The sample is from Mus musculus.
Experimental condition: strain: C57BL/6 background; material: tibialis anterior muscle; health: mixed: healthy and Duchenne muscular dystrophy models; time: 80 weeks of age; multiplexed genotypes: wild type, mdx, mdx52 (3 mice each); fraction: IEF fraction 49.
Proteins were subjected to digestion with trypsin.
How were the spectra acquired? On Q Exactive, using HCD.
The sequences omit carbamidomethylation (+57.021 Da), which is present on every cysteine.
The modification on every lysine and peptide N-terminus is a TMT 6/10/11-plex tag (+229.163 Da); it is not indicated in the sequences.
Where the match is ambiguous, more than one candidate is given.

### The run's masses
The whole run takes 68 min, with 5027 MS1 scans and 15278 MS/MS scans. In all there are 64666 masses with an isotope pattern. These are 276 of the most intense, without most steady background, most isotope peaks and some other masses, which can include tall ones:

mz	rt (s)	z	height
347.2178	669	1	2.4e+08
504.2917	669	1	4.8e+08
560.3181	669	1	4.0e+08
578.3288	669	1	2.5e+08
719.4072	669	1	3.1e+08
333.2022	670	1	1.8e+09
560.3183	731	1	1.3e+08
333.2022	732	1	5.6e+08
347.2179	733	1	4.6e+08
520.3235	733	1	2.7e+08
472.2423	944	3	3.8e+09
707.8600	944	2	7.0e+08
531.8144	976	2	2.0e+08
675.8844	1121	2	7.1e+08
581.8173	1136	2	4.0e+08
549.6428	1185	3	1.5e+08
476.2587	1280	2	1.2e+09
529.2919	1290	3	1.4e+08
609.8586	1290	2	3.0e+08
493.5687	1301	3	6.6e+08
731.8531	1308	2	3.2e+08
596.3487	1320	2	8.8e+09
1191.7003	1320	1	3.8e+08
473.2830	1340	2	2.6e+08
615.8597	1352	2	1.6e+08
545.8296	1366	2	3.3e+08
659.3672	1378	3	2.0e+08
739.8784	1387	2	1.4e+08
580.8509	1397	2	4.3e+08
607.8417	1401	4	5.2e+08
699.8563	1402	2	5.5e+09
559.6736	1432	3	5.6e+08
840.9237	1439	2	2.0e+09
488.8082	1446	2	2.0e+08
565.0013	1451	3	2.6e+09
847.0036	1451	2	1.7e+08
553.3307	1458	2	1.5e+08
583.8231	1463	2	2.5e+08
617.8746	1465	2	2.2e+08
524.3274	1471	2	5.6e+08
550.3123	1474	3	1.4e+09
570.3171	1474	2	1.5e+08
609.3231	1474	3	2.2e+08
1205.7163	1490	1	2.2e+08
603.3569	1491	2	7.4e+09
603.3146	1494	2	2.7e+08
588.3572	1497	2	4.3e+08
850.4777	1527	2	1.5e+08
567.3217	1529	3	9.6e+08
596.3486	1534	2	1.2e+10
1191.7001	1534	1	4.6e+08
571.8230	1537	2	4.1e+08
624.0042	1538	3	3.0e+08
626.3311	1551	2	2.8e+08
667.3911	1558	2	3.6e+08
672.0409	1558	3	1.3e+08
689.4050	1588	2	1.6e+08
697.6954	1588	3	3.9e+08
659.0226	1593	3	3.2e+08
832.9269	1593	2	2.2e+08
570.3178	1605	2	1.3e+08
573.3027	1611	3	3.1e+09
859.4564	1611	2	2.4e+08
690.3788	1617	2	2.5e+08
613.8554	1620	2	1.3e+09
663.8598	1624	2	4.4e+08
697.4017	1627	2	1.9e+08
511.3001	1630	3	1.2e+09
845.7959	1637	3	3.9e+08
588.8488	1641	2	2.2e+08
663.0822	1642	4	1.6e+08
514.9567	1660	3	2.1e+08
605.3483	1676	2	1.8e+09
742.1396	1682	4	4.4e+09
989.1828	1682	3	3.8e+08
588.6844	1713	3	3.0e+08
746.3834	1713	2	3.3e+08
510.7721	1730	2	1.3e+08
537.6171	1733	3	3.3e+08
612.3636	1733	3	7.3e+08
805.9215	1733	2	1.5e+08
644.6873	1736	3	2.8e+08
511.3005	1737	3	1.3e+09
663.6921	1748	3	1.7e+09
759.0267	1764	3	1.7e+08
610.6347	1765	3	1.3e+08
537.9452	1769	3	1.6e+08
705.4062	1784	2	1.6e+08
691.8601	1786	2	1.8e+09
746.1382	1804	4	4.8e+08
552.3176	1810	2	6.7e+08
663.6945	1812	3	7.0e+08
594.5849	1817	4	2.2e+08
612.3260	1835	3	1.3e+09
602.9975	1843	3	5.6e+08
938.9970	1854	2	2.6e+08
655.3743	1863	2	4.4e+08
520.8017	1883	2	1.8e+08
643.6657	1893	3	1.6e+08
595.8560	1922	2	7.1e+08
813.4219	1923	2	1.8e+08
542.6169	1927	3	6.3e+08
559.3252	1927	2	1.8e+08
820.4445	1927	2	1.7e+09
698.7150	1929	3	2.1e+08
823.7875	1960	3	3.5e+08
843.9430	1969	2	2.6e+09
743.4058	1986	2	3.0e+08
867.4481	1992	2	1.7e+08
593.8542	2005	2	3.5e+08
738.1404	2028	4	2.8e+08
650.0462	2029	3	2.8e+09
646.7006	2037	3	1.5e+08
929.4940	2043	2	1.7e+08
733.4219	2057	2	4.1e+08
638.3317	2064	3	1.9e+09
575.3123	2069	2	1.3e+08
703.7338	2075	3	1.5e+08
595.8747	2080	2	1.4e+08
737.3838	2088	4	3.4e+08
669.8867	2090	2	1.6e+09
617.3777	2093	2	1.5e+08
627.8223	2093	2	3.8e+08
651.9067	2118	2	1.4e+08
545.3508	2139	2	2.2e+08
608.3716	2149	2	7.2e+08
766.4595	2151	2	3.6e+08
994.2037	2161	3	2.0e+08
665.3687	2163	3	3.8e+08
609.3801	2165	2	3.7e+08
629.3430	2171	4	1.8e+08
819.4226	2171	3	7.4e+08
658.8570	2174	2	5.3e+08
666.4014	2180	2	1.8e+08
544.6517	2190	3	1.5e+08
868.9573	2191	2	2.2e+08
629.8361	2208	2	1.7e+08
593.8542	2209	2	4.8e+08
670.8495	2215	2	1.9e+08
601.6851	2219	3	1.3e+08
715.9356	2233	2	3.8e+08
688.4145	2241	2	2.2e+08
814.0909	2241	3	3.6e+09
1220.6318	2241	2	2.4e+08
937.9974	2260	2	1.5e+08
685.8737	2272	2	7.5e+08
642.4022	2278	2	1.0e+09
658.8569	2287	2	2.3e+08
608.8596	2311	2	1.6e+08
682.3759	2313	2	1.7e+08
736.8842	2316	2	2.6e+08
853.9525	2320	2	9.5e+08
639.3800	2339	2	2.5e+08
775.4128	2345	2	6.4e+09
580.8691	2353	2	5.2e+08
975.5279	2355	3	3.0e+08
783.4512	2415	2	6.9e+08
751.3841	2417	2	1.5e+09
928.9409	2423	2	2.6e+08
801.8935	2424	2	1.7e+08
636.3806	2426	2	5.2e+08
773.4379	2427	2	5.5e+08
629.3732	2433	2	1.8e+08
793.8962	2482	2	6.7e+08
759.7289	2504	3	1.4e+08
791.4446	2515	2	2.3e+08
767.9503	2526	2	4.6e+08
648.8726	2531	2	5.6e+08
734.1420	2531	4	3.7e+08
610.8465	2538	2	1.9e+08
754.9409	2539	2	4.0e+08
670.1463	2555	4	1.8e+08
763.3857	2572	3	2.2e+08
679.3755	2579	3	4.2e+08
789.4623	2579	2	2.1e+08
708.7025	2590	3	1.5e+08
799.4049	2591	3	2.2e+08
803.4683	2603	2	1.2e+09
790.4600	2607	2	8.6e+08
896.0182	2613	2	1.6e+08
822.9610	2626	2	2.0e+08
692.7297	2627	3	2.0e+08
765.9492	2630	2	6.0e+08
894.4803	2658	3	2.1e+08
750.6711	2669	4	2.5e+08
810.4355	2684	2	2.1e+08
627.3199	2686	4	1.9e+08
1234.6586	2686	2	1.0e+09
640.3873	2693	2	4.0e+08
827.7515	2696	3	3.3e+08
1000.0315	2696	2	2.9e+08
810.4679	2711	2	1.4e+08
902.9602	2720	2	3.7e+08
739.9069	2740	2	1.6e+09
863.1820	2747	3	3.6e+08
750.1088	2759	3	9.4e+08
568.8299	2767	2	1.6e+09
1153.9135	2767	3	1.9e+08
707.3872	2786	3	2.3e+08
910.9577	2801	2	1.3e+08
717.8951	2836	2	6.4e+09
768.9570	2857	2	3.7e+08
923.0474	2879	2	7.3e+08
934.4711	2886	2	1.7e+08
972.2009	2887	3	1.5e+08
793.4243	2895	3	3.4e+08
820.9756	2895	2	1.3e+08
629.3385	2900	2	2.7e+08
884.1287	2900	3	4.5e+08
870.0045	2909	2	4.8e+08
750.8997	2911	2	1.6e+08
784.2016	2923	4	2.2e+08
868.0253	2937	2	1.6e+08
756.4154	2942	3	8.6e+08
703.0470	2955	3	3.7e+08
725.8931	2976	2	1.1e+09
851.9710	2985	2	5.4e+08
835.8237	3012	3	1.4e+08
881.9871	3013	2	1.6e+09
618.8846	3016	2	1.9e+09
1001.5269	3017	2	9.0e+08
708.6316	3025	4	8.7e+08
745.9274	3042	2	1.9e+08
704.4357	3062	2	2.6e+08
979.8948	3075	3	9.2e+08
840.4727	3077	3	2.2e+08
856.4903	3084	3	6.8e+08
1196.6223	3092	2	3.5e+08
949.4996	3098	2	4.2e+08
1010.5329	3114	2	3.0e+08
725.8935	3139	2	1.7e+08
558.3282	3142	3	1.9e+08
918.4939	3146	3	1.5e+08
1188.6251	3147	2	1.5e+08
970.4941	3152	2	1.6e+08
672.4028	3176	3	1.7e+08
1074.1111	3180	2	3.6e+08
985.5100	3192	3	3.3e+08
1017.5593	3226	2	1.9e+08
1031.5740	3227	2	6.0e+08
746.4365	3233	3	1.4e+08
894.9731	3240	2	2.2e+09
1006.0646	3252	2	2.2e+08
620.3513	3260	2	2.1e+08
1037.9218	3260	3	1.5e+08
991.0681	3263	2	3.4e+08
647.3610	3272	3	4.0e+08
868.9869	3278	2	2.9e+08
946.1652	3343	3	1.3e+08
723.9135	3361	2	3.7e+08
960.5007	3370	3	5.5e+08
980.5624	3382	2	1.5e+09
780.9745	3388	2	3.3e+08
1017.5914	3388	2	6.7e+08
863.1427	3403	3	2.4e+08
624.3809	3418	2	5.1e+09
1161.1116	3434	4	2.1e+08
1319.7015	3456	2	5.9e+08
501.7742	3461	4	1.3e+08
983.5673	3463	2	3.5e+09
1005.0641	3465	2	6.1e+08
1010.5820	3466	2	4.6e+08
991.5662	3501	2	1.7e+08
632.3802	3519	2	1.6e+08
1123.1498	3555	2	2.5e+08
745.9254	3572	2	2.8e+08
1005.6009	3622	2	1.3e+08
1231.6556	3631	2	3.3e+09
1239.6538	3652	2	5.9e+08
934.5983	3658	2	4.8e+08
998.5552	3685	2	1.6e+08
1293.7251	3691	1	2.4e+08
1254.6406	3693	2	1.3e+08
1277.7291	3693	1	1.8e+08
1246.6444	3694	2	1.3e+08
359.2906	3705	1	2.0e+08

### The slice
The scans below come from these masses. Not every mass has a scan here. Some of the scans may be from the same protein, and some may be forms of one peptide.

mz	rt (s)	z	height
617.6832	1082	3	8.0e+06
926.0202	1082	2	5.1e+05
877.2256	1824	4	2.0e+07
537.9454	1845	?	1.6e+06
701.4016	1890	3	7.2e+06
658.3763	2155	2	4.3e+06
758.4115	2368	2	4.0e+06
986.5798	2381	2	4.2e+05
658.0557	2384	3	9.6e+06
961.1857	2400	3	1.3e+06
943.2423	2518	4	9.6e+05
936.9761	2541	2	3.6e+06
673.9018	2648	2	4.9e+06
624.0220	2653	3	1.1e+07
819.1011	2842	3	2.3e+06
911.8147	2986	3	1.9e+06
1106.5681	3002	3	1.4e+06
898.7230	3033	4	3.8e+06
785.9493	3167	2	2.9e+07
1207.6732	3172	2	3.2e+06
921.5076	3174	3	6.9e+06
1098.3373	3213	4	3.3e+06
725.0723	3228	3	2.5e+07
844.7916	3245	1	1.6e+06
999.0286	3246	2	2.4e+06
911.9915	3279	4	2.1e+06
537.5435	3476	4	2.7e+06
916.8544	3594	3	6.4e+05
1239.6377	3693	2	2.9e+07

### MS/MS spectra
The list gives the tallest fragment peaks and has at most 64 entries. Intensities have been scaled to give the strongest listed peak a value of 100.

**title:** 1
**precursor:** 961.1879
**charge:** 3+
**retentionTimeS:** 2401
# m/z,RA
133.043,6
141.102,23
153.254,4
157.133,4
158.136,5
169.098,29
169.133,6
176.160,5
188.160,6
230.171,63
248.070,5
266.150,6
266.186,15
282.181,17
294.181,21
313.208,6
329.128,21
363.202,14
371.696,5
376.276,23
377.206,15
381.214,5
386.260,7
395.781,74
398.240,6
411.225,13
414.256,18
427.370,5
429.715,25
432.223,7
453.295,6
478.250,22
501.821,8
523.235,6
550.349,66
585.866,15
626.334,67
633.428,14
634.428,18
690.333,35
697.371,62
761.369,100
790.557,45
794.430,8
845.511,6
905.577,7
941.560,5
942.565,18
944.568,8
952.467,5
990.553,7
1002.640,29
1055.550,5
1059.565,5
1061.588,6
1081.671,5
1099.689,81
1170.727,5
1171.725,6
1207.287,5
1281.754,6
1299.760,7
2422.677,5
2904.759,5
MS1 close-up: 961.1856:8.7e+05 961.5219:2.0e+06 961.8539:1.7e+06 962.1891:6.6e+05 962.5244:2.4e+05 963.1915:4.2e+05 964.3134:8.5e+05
Ranked matches:
- M(+15.99)TPDAPPVSCPALEAPPDGKK (almost certain)
Marked peaks: 376.276 y1 | 790.557 y3 | 395.781 y3++ | 905.577 y4 | 453.295 y4++ | 1002.640 y5 | 501.821 y5++ | 1099.689 y6 | 550.349 y6++ | 1170.727 y7 | 585.866 y7++ | 1299.760 y8 | 377.206 b1 | 478.250 b2 | 690.333 b4 | 761.369 b5 | 1081.671 y6-H2O | 1281.754 y8-H2O | 414.256 b2-CH4SO | 626.334 b4-CH4SO | 697.371 b5-CH4SO | 794.430 b6-CH4SO | 141.102 internal AP-CO | 169.098 internal AP | 248.070 internal SC | 266.150 internal APP | 282.181 internal PAL | 294.181 internal PPV | 329.128 internal CPA | 381.214 internal PPVS | 411.225 internal PALE | 133.043 imm(C(cam)) | 230.171 intact tag | 1171.725 y7 M+1

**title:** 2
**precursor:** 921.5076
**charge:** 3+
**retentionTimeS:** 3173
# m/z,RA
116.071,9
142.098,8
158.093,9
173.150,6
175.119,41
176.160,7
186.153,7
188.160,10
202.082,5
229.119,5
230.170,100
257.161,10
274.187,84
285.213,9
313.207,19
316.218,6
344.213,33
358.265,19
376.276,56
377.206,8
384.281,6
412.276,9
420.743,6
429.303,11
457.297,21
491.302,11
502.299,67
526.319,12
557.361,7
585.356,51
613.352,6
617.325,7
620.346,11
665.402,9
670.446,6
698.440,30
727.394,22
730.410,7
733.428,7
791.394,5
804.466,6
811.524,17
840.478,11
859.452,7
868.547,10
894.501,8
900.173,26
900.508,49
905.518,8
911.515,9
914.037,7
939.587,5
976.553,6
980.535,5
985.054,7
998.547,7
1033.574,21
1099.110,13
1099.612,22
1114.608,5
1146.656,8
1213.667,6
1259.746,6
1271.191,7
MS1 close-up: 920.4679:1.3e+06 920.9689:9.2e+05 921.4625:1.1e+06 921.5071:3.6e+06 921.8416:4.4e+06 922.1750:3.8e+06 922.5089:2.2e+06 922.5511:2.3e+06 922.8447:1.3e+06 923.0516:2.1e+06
Ranked matches:
- M(+15.99)VNSNLASVE(+14.02)ELKEIDVEVR (about even)
- M(+15.99)VNSNLASVEE(+14.02)LKEIDVEVR (about even)
Marked peaks, assuming the first: 175.119 y1 | 274.187 y2 | 502.299 y4 | 617.325 y5 | 730.410 y6 | 859.452 y7 | 665.402 y9++ | 894.501 y13++ | 377.206 b1 | 791.394 b5 | 158.093 y1-NH3 | 257.161 y2-NH3 | 412.276 b2-CH4SO | 526.319 b3-CH4SO | 613.352 b4-CH4SO | 727.394 b5-CH4SO | 840.478 b6-CH4SO | 911.515 b7-CH4SO | 998.547 b8-CH4SO | 900.173 prec-CH4SO+++ | 230.170 intact tag | 900.508 prec-CH4SO+++ M+1

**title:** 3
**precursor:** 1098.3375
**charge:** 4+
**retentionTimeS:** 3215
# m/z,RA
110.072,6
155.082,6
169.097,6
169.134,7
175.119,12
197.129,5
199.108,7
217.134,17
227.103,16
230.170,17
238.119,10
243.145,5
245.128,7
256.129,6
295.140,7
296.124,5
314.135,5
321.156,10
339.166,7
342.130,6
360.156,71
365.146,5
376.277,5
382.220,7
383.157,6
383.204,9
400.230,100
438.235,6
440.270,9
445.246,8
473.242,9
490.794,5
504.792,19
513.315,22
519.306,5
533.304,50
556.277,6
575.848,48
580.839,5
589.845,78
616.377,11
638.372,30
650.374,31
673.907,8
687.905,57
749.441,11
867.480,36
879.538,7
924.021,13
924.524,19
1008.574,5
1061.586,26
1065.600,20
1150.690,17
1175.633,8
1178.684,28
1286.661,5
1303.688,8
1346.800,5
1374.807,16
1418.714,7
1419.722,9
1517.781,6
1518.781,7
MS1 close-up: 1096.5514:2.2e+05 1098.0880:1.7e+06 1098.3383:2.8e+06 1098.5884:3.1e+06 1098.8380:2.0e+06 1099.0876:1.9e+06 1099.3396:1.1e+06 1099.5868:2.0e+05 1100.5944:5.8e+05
Ranked matches:
- YKEEGIPVPFDLPESSPGTTVAVVDQNPSQVHLPAGR picked at isotope +1 (almost certain)
Marked peaks: 175.119 y1 | 400.230 y4 | 513.315 y5 | 650.374 y6 | 749.441 y7 | 1061.586 y10 | 1175.633 y11 | 1303.688 y12 | 1418.714 y13 | 1517.781 y14 | 879.538 b3 | 440.270 b3++ | 1008.574 b4 | 504.792 b4++ | 1065.600 b5 | 533.304 b5++ | 1178.684 b6 | 589.845 b6++ | 638.372 b7++ | 1374.807 b8 | 687.905 b8++ | 867.480 b11++ | 924.021 b12++ | 382.220 y4-H2O | 383.204 y4-NH3 | 1286.661 y12-NH3 | 580.839 b6-H2O++ | 1150.690 a6 | 155.082 internal PG | 169.097 internal PA | 169.134 internal PV-CO | 197.129 internal PV | 199.108 internal PE-CO | 217.134 internal PF-CO | 227.103 internal PE | 238.119 internal PGT-H2O | 245.128 internal PF | 256.129 internal PGT | 296.124 internal PES-H2O | 314.135 internal PES | 360.156 internal PFD | 473.242 internal PFDL | 556.277 internal PVPFD | 110.072 imm(H) | 230.170 intact tag | 924.524 b12++ M+1 | 1419.722 y13 M+1 | 1518.781 y14 M+1

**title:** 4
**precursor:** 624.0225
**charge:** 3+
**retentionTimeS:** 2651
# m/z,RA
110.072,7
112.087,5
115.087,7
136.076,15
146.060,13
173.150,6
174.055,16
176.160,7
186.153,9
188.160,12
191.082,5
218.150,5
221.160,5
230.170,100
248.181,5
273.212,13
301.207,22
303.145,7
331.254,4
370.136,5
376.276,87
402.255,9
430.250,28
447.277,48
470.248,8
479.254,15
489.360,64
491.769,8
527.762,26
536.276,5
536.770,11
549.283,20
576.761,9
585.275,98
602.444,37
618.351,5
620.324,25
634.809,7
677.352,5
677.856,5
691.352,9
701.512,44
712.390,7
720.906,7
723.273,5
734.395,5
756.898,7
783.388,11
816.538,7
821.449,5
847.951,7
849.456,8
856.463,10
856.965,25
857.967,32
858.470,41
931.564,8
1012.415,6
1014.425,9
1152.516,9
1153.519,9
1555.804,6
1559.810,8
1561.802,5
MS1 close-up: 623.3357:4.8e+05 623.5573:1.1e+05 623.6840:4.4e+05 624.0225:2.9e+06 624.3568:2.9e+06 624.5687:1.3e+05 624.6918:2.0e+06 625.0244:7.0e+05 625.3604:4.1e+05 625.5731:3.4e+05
Ranked matches:
- AEW(+3.99)YRDDVLLK (highly likely)
Marked peaks: 376.276 y1 | 489.360 y2 | 602.444 y3 | 701.512 y4 | 816.538 y5 | 931.564 y6 | 720.906 y9++ | 301.207 b1 | 430.250 b2 | 620.324 b3 | 783.388 b4 | 470.248 b5++ | 527.762 b6++ | 585.275 b7++ | 634.809 b8++ | 691.352 b9++ | 712.390 y9-NH3++ | 1152.516 b7-NH3 | 576.761 b7-NH3++ | 273.212 a1 | 402.255 a2 | 618.351 prec-NH3+++ | 112.087 imm(R-NH3) | 136.076 imm(Y) | 230.170 intact tag | 1153.519 b7-NH3 M+1

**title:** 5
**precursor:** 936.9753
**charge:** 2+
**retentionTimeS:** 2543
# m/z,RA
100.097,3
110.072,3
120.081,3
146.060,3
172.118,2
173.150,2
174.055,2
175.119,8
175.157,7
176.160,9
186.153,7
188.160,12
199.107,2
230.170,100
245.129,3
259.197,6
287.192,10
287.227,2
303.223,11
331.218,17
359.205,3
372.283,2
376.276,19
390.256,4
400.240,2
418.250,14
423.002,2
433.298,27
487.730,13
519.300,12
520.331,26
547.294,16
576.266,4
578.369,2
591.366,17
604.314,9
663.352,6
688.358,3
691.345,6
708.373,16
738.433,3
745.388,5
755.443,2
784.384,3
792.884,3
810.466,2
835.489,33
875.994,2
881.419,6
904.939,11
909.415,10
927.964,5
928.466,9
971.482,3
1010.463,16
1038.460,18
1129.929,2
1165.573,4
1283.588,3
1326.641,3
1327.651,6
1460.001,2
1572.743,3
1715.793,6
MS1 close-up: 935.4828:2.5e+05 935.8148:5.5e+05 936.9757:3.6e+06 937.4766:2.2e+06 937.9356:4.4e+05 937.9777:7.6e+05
Ranked matches:
- TSEGSW(+31.99)EPFASGK (highly likely)
Marked peaks: 376.276 y1 | 433.298 y2 | 520.331 y3 | 591.366 y4 | 738.433 y5 | 835.489 y6 | 331.218 b1 | 418.250 b2 | 547.294 b3 | 604.314 b4 | 691.345 b5 | 909.415 b6 | 1038.460 b7 | 1165.573 y8-NH3 | 400.240 b2-H2O | 303.223 a1 | 390.256 a2 | 519.300 a3 | 663.352 a5 | 881.419 a6 | 1010.463 a7 | 927.964 prec-H2O++ | 928.466 prec-NH3++ | 245.129 internal PF | 120.081 imm(F) | 230.170 intact tag

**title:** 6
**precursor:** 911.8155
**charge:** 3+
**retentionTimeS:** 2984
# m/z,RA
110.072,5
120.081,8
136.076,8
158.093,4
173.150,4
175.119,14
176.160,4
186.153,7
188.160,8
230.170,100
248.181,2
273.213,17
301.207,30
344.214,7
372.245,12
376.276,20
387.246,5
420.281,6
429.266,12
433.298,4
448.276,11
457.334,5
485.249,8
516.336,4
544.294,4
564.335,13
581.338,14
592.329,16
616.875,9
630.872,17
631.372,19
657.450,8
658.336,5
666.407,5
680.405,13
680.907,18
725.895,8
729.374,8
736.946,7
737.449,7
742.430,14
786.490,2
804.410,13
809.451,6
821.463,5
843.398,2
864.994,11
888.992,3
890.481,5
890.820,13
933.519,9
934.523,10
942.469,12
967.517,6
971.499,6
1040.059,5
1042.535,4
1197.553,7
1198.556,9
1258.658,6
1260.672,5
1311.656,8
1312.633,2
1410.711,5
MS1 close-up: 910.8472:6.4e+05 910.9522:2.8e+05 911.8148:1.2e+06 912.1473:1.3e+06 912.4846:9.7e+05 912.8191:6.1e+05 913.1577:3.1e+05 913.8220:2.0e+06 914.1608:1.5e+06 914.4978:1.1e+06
Ranked matches:
- AAGYPDKVVIGM(+15.99)DVAASEFYR (almost certain)
Marked peaks: 175.119 y1 | 485.249 y3 | 843.398 y7 | 942.469 y8 | 301.207 b1 | 372.245 b2 | 429.266 b3 | 592.329 b4 | 804.410 b6 | 581.338 b7++ | 630.872 b8++ | 680.405 b9++ | 736.946 b10++ | 158.093 y1-NH3 | 1197.553 y11-CH4SO | 273.213 a1 | 564.335 a4 | 890.481 prec-CH4SO+++ | 120.081 imm(F) | 136.076 imm(Y) | 230.170 intact tag | 631.372 b8++ M+1 | 680.907 b9++ M+1 | 737.449 b10++ M+1 | 890.820 prec-CH4SO+++ M+1 | 1198.556 y11-CH4SO M+1

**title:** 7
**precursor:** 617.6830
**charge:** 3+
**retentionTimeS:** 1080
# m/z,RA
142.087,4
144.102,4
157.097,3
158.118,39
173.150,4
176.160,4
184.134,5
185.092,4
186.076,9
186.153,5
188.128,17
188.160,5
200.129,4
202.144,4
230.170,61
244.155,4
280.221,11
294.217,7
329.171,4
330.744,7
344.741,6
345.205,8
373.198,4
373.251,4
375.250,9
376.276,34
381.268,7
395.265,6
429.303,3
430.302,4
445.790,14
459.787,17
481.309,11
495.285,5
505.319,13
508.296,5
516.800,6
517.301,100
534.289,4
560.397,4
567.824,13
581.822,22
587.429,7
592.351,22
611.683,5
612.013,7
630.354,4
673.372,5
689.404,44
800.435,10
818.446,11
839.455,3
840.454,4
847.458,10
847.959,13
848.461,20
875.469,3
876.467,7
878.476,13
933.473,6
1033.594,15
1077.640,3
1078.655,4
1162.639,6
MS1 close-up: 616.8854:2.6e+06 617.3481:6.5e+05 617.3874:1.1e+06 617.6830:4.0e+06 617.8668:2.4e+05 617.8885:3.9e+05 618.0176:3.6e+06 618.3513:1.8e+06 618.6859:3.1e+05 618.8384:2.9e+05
Ranked matches:
- KTTEDEPSEK (almost certain)
Marked peaks: 376.276 y1 | 505.319 y2 | 592.351 y3 | 689.404 y4 | 345.205 y4++ | 818.446 y5 | 933.473 y6 | 587.429 b1 | 294.217 b1++ | 344.741 b2++ | 395.265 b3++ | 459.787 b4++ | 1033.594 b5 | 517.301 b5++ | 1162.639 b6 | 581.822 b6++ | 630.354 b7++ | 244.155 y2-H2O++ | 800.435 y5-H2O | 508.296 b5-H2O++ | 611.683 prec-H2O+++ | 612.013 prec-NH3+++ | 157.097 internal PS-CO | 185.092 internal PS | 230.170 intact tag

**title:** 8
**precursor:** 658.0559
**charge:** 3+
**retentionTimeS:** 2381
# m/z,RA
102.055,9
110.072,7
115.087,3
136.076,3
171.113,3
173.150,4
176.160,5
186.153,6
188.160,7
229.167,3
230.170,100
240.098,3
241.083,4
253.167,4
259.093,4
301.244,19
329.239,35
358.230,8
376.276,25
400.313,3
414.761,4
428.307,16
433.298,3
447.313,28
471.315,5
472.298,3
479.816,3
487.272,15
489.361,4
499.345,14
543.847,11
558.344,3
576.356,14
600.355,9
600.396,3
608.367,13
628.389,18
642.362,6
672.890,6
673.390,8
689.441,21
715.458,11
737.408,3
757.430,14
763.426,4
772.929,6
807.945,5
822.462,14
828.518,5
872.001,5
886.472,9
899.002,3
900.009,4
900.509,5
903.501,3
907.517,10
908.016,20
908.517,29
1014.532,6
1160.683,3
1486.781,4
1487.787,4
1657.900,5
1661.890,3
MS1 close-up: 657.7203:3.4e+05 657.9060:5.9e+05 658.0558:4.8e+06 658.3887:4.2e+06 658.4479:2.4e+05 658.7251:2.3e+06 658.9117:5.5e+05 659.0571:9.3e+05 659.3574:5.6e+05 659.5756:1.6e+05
Ranked matches:
- VVAEEEQLRLEAK (almost certain)
Marked peaks: 376.276 y1 | 447.313 y2 | 576.356 y3 | 689.441 y4 | 479.816 y6++ | 543.847 y7++ | 608.367 y8++ | 672.890 y9++ | 737.408 y10++ | 772.929 y11++ | 822.462 y12++ | 329.239 b1 | 428.307 b2 | 499.345 b3 | 628.389 b4 | 757.430 b5 | 886.472 b6 | 1014.532 b7 | 642.362 b9++ | 763.426 b11++ | 558.344 y3-H2O | 828.518 y5-NH3 | 414.761 y5-NH3++ | 301.244 a1 | 400.313 a2 | 600.396 a4 | 171.113 internal VA | 241.083 internal EE-H2O | 259.093 internal EE | 102.055 imm(E) | 230.170 intact tag | 673.390 y9++ M+1

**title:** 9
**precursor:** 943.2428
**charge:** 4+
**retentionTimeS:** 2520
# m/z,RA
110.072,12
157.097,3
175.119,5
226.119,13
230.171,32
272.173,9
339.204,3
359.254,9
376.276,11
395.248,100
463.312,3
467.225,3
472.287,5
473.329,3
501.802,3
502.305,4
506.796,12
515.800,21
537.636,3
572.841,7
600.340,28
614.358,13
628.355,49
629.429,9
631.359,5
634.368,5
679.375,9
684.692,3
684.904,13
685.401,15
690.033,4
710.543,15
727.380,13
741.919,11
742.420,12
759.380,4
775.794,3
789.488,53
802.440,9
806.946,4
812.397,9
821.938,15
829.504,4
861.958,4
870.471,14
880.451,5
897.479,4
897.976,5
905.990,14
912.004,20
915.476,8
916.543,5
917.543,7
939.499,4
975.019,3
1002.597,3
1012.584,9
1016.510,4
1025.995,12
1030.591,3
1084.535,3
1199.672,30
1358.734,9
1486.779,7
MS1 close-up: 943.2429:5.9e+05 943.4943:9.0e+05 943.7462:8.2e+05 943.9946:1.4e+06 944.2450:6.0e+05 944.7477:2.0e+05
Ranked matches:
- SKDPGSPQLNQEAMADGVEGTPWSAEKPR (almost certain)
Marked peaks: 175.119 y1 | 272.173 y2 | 629.429 y3 | 829.504 y5 | 916.543 y6 | 1199.672 y8 | 600.340 y8++ | 679.375 y10++ | 1486.779 y11 | 821.938 y13++ | 789.488 b3 | 395.248 b3++ | 472.287 b5++ | 1030.591 b6 | 515.800 b6++ | 628.355 b8++ | 684.904 b9++ | 741.919 b10++ | 870.471 b12++ | 905.990 b13++ | 1012.584 b6-H2O | 506.796 b6-H2O++ | 861.958 b12-NH3++ | 897.479 b13-NH3++ | 1084.535 b17-NH3++ | 1002.597 a6 | 157.097 internal GV | 226.119 internal PQ | 339.204 internal PQL | 467.225 internal PGSPQ | 230.171 intact tag | 685.401 b9++ M+1 | 742.420 b10++ M+1 | 897.976 b13-NH3++ M+1

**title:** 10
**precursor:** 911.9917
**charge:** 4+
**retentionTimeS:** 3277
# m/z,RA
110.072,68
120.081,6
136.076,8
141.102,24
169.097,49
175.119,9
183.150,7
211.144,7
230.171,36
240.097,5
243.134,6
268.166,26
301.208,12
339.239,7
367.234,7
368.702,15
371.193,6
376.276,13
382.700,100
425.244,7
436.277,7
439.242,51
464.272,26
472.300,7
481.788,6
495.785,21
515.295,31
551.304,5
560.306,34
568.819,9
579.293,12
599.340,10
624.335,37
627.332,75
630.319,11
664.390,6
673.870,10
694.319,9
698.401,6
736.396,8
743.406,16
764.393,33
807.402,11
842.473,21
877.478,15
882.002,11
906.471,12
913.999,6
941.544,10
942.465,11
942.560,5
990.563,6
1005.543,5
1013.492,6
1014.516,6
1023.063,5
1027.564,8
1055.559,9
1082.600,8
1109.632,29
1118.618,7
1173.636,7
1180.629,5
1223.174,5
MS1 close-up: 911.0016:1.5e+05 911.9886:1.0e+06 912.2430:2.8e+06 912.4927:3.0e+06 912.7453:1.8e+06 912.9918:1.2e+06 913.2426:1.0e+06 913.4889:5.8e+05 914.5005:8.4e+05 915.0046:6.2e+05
Ranked matches:
- AYYHLLEQVAPKGDEEGIPAVVIDM(+15.99)SGLR (almost certain)
Marked peaks: 175.119 y1 | 579.293 y5 | 694.319 y6 | 807.402 y7 | 906.471 y8 | 1005.543 y9 | 1173.636 y11 | 743.406 y19+++ | 301.208 b1 | 464.272 b2 | 627.332 b3 | 764.393 b4 | 382.700 b4++ | 877.478 b5 | 439.242 b5++ | 990.563 b6 | 495.785 b6++ | 560.306 b7++ | 624.335 b8++ | 673.870 b9++ | 515.295 y5-CH4SO | 630.319 y6-CH4SO | 842.473 y8-CH4SO | 941.544 y9-CH4SO | 1109.632 y11-CH4SO | 551.304 b7-H2O++ | 436.277 a2 | 599.340 a3 | 736.396 a4 | 141.102 internal AP-CO | 169.097 internal AP | 183.150 internal IP-CO | 211.144 internal IP | 243.134 internal LE | 268.166 internal VAP | 367.234 internal PAVV | 371.193 internal LEQ | 110.072 imm(H) | 136.076 imm(Y) | 230.171 intact tag

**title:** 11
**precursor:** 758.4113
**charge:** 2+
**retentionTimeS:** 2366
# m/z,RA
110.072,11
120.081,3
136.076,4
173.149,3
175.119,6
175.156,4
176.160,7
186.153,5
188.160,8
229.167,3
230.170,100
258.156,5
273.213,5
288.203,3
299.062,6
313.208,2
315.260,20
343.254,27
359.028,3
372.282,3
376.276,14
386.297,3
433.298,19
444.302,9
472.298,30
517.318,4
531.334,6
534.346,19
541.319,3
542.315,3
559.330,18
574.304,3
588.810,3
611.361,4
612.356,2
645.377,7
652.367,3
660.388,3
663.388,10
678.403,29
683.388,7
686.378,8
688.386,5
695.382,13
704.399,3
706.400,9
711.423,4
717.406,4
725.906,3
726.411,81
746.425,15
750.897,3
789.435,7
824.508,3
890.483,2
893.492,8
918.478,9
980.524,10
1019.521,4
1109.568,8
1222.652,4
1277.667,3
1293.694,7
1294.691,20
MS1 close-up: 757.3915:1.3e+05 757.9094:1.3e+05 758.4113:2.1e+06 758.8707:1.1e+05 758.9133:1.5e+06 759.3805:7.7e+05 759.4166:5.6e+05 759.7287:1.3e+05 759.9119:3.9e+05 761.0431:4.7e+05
Ranked matches:
- LESFM(+15.99)ETGK (almost certain)
Marked peaks: 376.276 y1 | 433.298 y2 | 534.346 y3 | 663.388 y4 | 343.254 b1 | 472.298 b2 | 559.330 b3 | 706.400 b4 | 517.318 y3-NH3 | 645.377 y4-H2O | 746.425 y5-CH4SO | 893.492 y6-CH4SO | 980.524 y7-CH4SO | 1109.568 y8-CH4SO | 541.319 b3-H2O | 688.386 b4-H2O | 789.435 b5-CH4SO | 918.478 b6-CH4SO | 1019.521 b7-CH4SO | 315.260 a1 | 444.302 a2 | 531.334 a3 | 678.403 a4 | 726.411 prec-CH4SO++ | 120.081 imm(F) | 230.170 intact tag

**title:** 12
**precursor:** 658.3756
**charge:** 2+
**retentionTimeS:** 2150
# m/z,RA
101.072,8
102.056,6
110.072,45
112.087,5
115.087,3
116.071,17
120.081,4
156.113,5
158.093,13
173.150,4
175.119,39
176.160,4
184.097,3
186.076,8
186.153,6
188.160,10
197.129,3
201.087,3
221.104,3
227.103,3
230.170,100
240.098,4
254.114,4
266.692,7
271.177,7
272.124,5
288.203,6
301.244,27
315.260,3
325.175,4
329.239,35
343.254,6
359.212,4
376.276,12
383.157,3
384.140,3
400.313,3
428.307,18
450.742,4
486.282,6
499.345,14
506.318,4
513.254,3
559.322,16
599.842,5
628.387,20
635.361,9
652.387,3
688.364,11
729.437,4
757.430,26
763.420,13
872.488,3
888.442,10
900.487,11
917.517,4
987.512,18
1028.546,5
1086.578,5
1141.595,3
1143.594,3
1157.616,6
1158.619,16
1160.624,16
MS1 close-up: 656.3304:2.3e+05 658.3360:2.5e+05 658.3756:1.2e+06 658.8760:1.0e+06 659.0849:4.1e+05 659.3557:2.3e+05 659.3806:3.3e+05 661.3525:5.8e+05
Compared with scan 8, the neutral mass is about 656.41 Da lighter. Shared peaks include scan 8's b1, b2, b3, b4 and b5.
Ranked matches:
- VVAEEE(+14.02)QLR (highly likely)
Marked peaks: 175.119 y1 | 288.203 y2 | 559.322 y4 | 688.364 y5 | 888.442 y7 | 987.512 y8 | 329.239 b1 | 428.307 b2 | 499.345 b3 | 628.387 b4 | 757.430 b5 | 900.487 b6 | 1028.546 b7 | 158.093 y1-NH3 | 271.177 y2-NH3 | 301.244 a1 | 400.313 a2 | 729.437 a5 | 872.488 a6 | 201.087 internal AE | 254.114 internal E(+14.02)Q-H2O | 272.124 internal E(+14.02)Q | 101.072 imm(Q) | 102.056 imm(E) | 112.087 imm(R-NH3) | 230.170 intact tag

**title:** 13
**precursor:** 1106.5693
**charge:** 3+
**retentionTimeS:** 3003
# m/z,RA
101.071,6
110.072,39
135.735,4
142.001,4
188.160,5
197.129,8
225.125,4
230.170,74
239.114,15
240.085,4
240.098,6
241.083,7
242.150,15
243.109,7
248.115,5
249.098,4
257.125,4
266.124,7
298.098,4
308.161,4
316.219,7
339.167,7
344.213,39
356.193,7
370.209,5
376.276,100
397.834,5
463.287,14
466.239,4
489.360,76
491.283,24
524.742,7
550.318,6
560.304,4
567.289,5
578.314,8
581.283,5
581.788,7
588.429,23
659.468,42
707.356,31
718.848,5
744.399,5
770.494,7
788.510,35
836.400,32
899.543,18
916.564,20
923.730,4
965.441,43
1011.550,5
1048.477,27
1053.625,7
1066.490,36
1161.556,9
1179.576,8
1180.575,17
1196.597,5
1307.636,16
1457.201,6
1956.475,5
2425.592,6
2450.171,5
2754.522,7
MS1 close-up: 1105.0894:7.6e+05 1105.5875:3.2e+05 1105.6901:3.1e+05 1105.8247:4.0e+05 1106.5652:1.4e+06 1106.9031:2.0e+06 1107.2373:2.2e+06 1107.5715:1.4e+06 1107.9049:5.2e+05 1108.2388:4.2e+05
Ranked matches:
- NFSEEETLQQLNQLNSCHQEAVLK (almost certain)
Marked peaks: 376.276 y1 | 489.360 y2 | 588.429 y3 | 659.468 y4 | 788.510 y5 | 916.564 y6 | 1053.625 y7 | 344.213 b1 | 491.283 b2 | 578.314 b3 | 707.356 b4 | 836.400 b5 | 965.441 b6 | 1066.490 b7 | 1179.576 b8 | 1307.636 b9 | 770.494 y5-H2O | 899.543 y6-NH3 | 560.304 b3-H2O | 1048.477 b7-H2O | 1161.556 b8-H2O | 316.219 a1 | 463.287 a2 | 550.318 a3 | 242.150 internal LQ | 243.109 internal NQ | 257.125 internal QQ | 266.124 internal HQ | 298.098 internal CH | 356.193 internal QLN | 370.209 internal LQQ | 101.071 imm(Q) | 110.072 imm(H) | 230.170 intact tag

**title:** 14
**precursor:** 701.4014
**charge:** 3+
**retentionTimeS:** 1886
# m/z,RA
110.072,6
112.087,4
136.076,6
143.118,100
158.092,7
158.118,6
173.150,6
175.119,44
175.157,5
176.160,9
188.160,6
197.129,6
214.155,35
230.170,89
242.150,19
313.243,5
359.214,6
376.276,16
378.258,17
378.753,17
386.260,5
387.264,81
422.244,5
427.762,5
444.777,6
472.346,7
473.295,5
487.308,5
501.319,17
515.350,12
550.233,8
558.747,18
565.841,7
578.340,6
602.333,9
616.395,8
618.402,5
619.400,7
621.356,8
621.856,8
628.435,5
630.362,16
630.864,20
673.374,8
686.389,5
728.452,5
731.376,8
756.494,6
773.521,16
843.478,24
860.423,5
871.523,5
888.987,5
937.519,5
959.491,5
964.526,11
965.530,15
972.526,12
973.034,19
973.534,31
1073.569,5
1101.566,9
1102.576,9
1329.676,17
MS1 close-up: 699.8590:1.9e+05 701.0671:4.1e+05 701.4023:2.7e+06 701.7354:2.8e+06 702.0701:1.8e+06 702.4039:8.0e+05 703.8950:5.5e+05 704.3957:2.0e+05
Ranked matches:
- ALE(+14.02)EANTELENKIR (less likely)
- ALEE(+14.02)ANTELENKIR (less likely)
Marked peaks, assuming the first: 175.119 y1 | 444.777 y5++ | 501.319 y6++ | 565.841 y7++ | 686.389 b4 | 972.526 b7 | 1101.566 b8 | 158.092 y1-NH3 | 628.435 y3-NH3 | 871.523 y5-NH3 | 1073.569 a8 | 112.087 imm(R-NH3) | 230.170 intact tag | 1102.576 b8 M+1

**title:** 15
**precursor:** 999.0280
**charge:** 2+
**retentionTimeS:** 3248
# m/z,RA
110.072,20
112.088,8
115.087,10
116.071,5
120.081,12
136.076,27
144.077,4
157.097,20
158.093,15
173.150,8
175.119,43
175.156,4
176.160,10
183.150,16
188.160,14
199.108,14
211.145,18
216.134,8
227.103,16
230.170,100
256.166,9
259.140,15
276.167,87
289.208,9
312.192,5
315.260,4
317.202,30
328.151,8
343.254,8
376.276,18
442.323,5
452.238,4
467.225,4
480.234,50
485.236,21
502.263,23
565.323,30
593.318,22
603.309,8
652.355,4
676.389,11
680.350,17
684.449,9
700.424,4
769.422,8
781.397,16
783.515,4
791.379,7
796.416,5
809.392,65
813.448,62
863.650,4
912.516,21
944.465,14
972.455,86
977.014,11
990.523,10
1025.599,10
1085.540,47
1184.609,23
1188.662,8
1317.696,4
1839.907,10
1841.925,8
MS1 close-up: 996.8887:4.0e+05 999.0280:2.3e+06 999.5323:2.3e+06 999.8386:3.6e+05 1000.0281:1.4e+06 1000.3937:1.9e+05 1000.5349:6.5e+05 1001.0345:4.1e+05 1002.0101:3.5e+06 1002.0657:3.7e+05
Ranked matches:
- SM(+31.99)LSEYIVPLTPETR (highly likely)
Marked peaks: 175.119 y1 | 276.167 y2 | 502.263 y4 | 603.309 y5 | 813.448 y7 | 912.516 y8 | 1025.599 y9 | 1188.662 y10 | 1317.696 y11 | 317.202 b1 | 480.234 b2 | 593.318 b3 | 680.350 b4 | 809.392 b5 | 972.455 b6 | 1085.540 b7 | 1184.609 b8 | 158.093 y1-NH3 | 259.140 y2-NH3 | 485.236 y4-NH3 | 796.416 y7-NH3 | 791.379 b5-H2O | 289.208 a1 | 452.238 a2 | 565.323 a3 | 652.355 a4 | 781.397 a5 | 944.465 a6 | 990.523 prec-NH3++ | 183.150 internal PL-CO | 199.108 internal TP | 211.145 internal PL | 227.103 internal PE | 312.192 internal PLT | 328.151 internal TPE | 112.088 imm(R-NH3) | 136.076 imm(Y) | 230.170 intact tag

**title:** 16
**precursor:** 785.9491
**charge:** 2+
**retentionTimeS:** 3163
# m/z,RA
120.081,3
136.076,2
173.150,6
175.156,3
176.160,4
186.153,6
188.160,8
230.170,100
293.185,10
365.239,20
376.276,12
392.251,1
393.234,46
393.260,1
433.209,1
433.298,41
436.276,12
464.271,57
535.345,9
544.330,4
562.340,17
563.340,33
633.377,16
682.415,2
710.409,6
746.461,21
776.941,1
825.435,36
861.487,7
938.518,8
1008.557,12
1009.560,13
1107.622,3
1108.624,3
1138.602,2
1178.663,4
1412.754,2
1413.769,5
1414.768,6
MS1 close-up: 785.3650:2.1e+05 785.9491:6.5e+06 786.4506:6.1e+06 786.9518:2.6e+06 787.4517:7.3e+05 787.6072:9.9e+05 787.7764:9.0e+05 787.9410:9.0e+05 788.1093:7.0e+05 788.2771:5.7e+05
Ranked matches:
- YAVFDLAEGK (almost certain)
Marked peaks: 376.276 y1 | 433.298 y2 | 562.340 y3 | 633.377 y4 | 746.461 y5 | 861.487 y6 | 1008.557 y7 | 1107.622 y8 | 1178.663 y9 | 393.234 b1 | 464.271 b2 | 563.340 b3 | 710.409 b4 | 825.435 b5 | 938.518 b6 | 1009.560 b7 | 1138.602 b8 | 544.330 y3-H2O | 365.239 a1 | 436.276 a2 | 535.345 a3 | 682.415 a4 | 776.941 prec-H2O++ | 433.209 internal AVFD | 120.081 imm(F) | 136.076 imm(Y) | 230.170 intact tag | 1108.624 y8 M+1

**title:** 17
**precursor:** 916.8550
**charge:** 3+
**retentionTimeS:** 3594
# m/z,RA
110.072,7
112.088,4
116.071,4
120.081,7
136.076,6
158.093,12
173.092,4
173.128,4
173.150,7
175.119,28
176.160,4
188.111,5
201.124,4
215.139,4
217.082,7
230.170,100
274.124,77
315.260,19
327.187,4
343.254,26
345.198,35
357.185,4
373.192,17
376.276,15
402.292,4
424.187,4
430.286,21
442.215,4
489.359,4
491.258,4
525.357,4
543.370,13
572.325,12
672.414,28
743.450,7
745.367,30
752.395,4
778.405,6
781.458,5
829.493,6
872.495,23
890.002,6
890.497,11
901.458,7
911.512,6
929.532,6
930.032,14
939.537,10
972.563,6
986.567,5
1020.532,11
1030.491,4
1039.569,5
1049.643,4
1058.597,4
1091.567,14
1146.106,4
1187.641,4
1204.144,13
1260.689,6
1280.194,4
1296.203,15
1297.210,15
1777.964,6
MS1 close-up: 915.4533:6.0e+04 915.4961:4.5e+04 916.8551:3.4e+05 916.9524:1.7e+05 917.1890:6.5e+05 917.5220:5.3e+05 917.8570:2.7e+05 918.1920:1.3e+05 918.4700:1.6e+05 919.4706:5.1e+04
Ranked matches:
- LSLEAEVSELKAELSSLQTSR (almost certain)
Marked peaks: 175.119 y1 | 491.258 y4 | 778.405 y7 | 1020.532 y9 | 1091.567 y10 | 781.458 y12++ | 343.254 b1 | 430.286 b2 | 543.370 b3 | 672.414 b4 | 743.450 b5 | 872.495 b6 | 1058.597 b8 | 1187.641 b9 | 829.493 b11++ | 929.532 b13++ | 158.093 y1-NH3 | 930.032 y15-H2O++ | 525.357 b3-H2O | 315.260 a1 | 402.292 a2 | 112.088 imm(R-NH3) | 230.170 intact tag

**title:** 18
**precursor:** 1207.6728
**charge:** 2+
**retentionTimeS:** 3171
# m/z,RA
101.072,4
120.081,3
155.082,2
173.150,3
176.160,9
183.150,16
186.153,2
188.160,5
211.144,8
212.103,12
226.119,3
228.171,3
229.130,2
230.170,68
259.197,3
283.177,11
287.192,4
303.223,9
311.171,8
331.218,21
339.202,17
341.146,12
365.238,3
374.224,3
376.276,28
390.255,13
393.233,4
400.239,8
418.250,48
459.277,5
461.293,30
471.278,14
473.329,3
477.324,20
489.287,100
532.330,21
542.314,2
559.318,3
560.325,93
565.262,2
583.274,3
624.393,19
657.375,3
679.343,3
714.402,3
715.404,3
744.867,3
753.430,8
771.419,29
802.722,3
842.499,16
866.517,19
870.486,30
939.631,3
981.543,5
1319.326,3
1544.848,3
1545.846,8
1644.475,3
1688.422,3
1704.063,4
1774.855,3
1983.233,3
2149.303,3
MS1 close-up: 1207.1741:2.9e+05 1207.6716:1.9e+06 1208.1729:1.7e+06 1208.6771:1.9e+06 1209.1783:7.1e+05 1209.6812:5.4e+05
Ranked matches:
- TSAAPGGVPLQPQDLEFTK (almost certain)
Marked peaks: 376.276 y1 | 477.324 y2 | 624.393 y3 | 753.430 y4 | 866.517 y5 | 981.543 y6 | 1544.848 y11 | 331.218 b1 | 418.250 b2 | 489.287 b3 | 560.325 b4 | 657.375 b5 | 714.402 b6 | 771.419 b7 | 870.486 b8 | 715.404 y10-H2O++ | 400.239 b2-H2O | 471.278 b3-H2O | 542.314 b4-H2O | 303.223 a1 | 390.255 a2 | 461.293 a3 | 532.330 a4 | 842.499 a8 | 155.082 internal PG | 183.150 internal PL-CO | 211.144 internal PL | 212.103 internal PGG | 226.119 internal QP | 311.171 internal PGGV | 339.202 internal PLQ | 341.146 internal PQD | 583.274 internal PQDLE | 679.343 internal PLQPQD | 101.072 imm(Q) | 120.081 imm(F) | 230.170 intact tag

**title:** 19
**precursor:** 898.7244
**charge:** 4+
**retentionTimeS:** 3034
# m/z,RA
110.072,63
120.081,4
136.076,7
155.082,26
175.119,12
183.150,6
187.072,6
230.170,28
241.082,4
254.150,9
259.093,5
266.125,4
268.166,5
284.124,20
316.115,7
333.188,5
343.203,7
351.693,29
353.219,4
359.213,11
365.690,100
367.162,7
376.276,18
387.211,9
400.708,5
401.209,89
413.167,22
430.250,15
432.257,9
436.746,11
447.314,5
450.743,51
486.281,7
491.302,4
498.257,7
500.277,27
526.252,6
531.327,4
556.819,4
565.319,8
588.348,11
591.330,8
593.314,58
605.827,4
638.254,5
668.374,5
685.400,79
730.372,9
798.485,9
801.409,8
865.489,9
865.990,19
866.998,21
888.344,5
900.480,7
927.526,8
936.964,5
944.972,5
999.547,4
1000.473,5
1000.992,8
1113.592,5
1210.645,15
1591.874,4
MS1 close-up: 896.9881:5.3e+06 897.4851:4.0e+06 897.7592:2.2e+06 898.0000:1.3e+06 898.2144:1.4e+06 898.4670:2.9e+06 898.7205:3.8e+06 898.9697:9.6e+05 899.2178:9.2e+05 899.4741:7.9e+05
Ranked matches:
- EAYHAVVLSYGAEDHQPLGIPGEELPGVVSAR picked at isotope +2 (highly likely)
Marked peaks: 175.119 y1 | 333.188 y3 | 432.257 y4 | 531.327 y5 | 588.348 y6 | 685.400 y7 | 343.203 y7++ | 798.485 y8 | 927.526 y9 | 1113.592 y11 | 1210.645 y12 | 605.827 y12++ | 359.213 b1 | 430.250 b2 | 593.314 b3 | 730.372 b4 | 365.690 b4++ | 801.409 b5 | 401.209 b5++ | 900.480 b6 | 450.743 b6++ | 999.547 b7 | 500.277 b7++ | 556.819 b8++ | 668.374 y7-NH3 | 591.330 b9-H2O++ | 565.319 a3 | 155.082 internal PG | 187.072 internal GE | 241.082 internal EE-H2O | 254.150 internal PGV | 259.093 internal EE | 266.125 internal HQ | 268.166 internal PLG | 284.124 internal PGE | 316.115 internal AED | 353.219 internal PGVV | 413.167 internal PGEE | 526.252 internal PGEEL | 110.072 imm(H) | 136.076 imm(Y) | 230.170 intact tag

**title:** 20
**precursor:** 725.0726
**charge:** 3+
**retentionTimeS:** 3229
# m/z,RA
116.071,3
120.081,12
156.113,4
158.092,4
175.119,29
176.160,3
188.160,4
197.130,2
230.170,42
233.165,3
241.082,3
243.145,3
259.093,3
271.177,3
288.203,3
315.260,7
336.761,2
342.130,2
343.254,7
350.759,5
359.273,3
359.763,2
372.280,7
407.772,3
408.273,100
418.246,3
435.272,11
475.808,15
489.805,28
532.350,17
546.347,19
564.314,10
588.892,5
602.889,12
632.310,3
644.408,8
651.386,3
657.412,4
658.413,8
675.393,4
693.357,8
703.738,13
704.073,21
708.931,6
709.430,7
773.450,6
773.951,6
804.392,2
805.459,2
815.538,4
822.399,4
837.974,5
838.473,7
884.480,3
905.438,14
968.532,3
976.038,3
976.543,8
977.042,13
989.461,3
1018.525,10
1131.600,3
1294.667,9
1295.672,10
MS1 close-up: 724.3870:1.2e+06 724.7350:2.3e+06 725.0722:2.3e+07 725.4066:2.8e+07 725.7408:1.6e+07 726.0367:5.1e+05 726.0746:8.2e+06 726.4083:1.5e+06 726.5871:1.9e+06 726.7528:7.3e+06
Ranked matches:
- IKDYLLM(+15.99)EEEFIR (almost certain)
Marked peaks: 175.119 y1 | 288.203 y2 | 435.272 y3 | 564.314 y4 | 693.357 y5 | 822.399 y6 | 343.254 b1 | 350.759 b2++ | 815.538 b3 | 408.273 b3++ | 489.805 b4++ | 546.347 b5++ | 602.889 b6++ | 158.092 y1-NH3 | 271.177 y2-NH3 | 418.246 y3-NH3 | 804.392 y6-H2O | 905.438 y7-CH4SO | 1018.525 y8-CH4SO | 1131.600 y9-CH4SO | 1294.667 y10-CH4SO | 315.260 a1 | 703.738 prec-CH4SO+++ | 241.082 internal EE-H2O | 259.093 internal EE | 120.081 imm(F) | 230.170 intact tag | 704.073 prec-CH4SO+++ M+1 | 1295.672 y10-CH4SO M+1

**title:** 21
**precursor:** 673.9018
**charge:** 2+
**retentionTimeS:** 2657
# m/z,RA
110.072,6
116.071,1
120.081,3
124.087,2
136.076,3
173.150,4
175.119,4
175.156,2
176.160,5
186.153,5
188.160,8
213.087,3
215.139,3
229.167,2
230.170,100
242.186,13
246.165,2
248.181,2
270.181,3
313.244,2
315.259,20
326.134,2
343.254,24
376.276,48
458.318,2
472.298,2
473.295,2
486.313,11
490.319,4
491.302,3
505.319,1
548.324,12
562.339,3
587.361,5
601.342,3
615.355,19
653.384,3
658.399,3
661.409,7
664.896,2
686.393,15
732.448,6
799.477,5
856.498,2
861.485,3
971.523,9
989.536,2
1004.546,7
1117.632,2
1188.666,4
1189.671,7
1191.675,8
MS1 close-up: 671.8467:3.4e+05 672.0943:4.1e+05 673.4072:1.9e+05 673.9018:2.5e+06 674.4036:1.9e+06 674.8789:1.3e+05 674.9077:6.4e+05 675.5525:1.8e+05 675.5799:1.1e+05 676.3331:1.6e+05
Ranked matches:
- IE(+14.02)EALGDK (highly likely)
Marked peaks: 376.276 y1 | 491.302 y2 | 548.324 y3 | 661.409 y4 | 732.448 y5 | 861.485 y6 | 1004.546 y7 | 343.254 b1 | 486.313 b2 | 615.355 b3 | 686.393 b4 | 799.477 b5 | 856.498 b6 | 971.523 b7 | 473.295 y2-H2O | 315.259 a1 | 458.318 a2 | 587.361 a3 | 658.399 a4 | 664.896 prec-H2O++ | 230.170 intact tag

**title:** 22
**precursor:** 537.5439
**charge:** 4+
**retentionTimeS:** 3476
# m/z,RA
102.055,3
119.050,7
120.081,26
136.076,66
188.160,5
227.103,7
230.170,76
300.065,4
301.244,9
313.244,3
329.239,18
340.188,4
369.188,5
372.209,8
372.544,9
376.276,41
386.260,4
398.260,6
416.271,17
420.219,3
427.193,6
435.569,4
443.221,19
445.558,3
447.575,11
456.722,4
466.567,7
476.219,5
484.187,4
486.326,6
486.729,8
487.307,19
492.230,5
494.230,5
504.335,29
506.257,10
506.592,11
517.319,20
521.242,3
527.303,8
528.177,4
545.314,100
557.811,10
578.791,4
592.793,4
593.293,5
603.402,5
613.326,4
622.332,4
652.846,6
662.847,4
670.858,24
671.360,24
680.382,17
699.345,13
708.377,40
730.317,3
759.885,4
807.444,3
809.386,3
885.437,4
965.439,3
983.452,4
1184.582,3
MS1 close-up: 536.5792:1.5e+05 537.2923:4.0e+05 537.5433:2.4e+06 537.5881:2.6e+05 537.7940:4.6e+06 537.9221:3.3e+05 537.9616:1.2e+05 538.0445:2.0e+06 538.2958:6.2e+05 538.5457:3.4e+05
Ranked matches:
- VSEYVPEIVNFVQK with a calcium ion in place of two protons (+37.947 Da) (unlocalised) (highly likely)
Marked peaks: 376.276 y1 | 504.335 y2 | 603.402 y3 | 622.332 y8++ | 670.858 y9++ | 329.239 b1 | 416.271 b2 | 545.314 b3 | 708.377 b4 | 807.444 b5 | 1184.582 b8 | 486.326 y2-H2O | 487.307 y2-NH3 | 613.326 y8-H2O++ | 398.260 b2-H2O | 527.303 b3-H2O | 301.244 a1 | 517.319 a3 | 680.382 a4 | 102.055 imm(E) | 120.081 imm(F) | 136.076 imm(Y) | 230.170 intact tag | 671.360 y9++ M+1

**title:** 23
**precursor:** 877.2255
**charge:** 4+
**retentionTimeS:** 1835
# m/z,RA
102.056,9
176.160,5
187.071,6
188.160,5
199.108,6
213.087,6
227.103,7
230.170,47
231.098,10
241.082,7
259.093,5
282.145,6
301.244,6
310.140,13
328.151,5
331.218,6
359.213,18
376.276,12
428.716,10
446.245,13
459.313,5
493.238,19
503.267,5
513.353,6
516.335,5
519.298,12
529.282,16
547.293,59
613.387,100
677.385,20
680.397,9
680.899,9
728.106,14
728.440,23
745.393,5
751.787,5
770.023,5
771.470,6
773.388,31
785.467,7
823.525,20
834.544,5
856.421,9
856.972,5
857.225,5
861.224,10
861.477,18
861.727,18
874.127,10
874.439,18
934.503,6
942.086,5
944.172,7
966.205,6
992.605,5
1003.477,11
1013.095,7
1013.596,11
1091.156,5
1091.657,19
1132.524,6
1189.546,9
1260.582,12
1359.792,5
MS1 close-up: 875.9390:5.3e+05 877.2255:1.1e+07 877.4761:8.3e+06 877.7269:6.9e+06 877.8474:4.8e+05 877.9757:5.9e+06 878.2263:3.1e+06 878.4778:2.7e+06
Ranked matches:
- ESTPETEEGAPTTSEEKKPIPGM(+15.99)K (highly likely)
Marked peaks: 376.276 y1 | 677.385 y4 | 359.213 b1 | 446.245 b2 | 547.293 b3 | 773.388 b5 | 874.439 b6 | 1003.477 b7 | 1132.524 b8 | 1189.546 b9 | 1260.582 b10 | 459.313 y2-CH4SO | 516.335 y3-CH4SO | 613.387 y4-CH4SO | 823.525 y6-CH4SO | 529.282 b3-H2O | 856.421 b6-H2O | 331.218 a1 | 519.298 a3 | 745.393 a5 | 861.224 prec-CH4SO++++ | 310.140 internal TPE-H2O | 328.151 internal TPE | 102.056 imm(E) | 230.170 intact tag | 861.477 prec-CH4SO++++ M+1 | 861.727 prec-CH4SO++++ M+2

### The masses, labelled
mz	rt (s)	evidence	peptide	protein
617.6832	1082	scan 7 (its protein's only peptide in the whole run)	KTTEDEPSEK	Fbp2 (rests on one peptide)
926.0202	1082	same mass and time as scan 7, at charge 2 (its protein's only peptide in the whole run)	KTTEDEPSEK	Fbp2 (rests on one peptide)
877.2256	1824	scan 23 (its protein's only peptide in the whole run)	ESTPETEEGAPTTSEEKKPIPGM(+15.99)K	Smpx (rests on one peptide)
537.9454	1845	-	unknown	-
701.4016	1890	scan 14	ALE(+14.02)EANTELENKIR (only a guess)	-
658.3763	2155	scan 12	VVAEEE(+14.02)QLR	Ryr1
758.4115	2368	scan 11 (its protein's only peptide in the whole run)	LESFM(+15.99)ETGK	Prkra (rests on one peptide)
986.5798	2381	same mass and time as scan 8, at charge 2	VVAEEEQLRLEAK	Ryr1
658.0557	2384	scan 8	VVAEEEQLRLEAK	Ryr1
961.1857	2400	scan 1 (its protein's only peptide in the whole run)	M(+15.99)TPDAPPVSCPALEAPPDGKK	Fbln7 (rests on one peptide)
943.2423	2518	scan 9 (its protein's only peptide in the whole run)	SKDPGSPQLNQEAMADGVEGTPWSAEKPR	Rcsd1 (rests on one peptide)
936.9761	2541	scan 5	TSEGSW(+31.99)EPFASGK	Ttr
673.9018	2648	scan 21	IE(+14.02)EALGDK	Eno3
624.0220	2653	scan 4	AEW(+3.99)YRDDVLLK	Myom2
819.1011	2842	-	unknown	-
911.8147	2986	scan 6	AAGYPDKVVIGM(+15.99)DVAASEFYR	Eno3
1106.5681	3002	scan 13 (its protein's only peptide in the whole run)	NFSEEETLQQLNQLNSCHQEAVLK	Commd8 (rests on one peptide)
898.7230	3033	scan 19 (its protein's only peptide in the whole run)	EAYHAVVLSYGAEDHQPLGIPGEELPGVVSAR picked at isotope +2	Fdxr (rests on one peptide)
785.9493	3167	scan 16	YAVFDLAEGK	Myom2
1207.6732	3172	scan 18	TSAAPGGVPLQPQDLEFTK	Uqcrc2
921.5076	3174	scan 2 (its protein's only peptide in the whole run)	M(+15.99)VNSNLASVE(+14.02)ELKEIDVEVR (site uncertain)	Pdha1 (rests on one peptide)
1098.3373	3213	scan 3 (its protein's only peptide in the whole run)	YKEEGIPVPFDLPESSPGTTVAVVDQNPSQVHLPAGR picked at isotope +1	Myo18b (rests on one peptide)
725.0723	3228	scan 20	IKDYLLM(+15.99)EEEFIR	Psmc1
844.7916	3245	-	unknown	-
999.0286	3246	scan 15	SM(+31.99)LSEYIVPLTPETR	Ryr1
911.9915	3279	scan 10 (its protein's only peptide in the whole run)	AYYHLLEQVAPKGDEEGIPAVVIDM(+15.99)SGLR	Lcp1 (rests on one peptide)
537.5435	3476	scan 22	VSEYVPEIVNFVQK + a calcium ion in place of two protons (+37.947 Da) (site open)	Cars1
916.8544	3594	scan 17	LSLEAEVSELKAELSSLQTSR	Myh14
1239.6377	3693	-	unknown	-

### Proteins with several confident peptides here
- Scans 4 and 16: 2 peptides of Myomesin 2 (Myom2, Q14BI5). These scans cover residues 314-324 and 570-579 of its 1463 residues.
- Scans 6 and 21: 2 peptides of Beta-enolase (Eno3, P21550). These scans cover residues 233-253 and 413-420 of its 434 residues.
- Scans 8, 12 and 15: 3 peptides of Ryanodine receptor 1 (Ryr1, E9PZQ0). These scans cover residues 1730-1744 and 3373-3385 of its 5035 residues.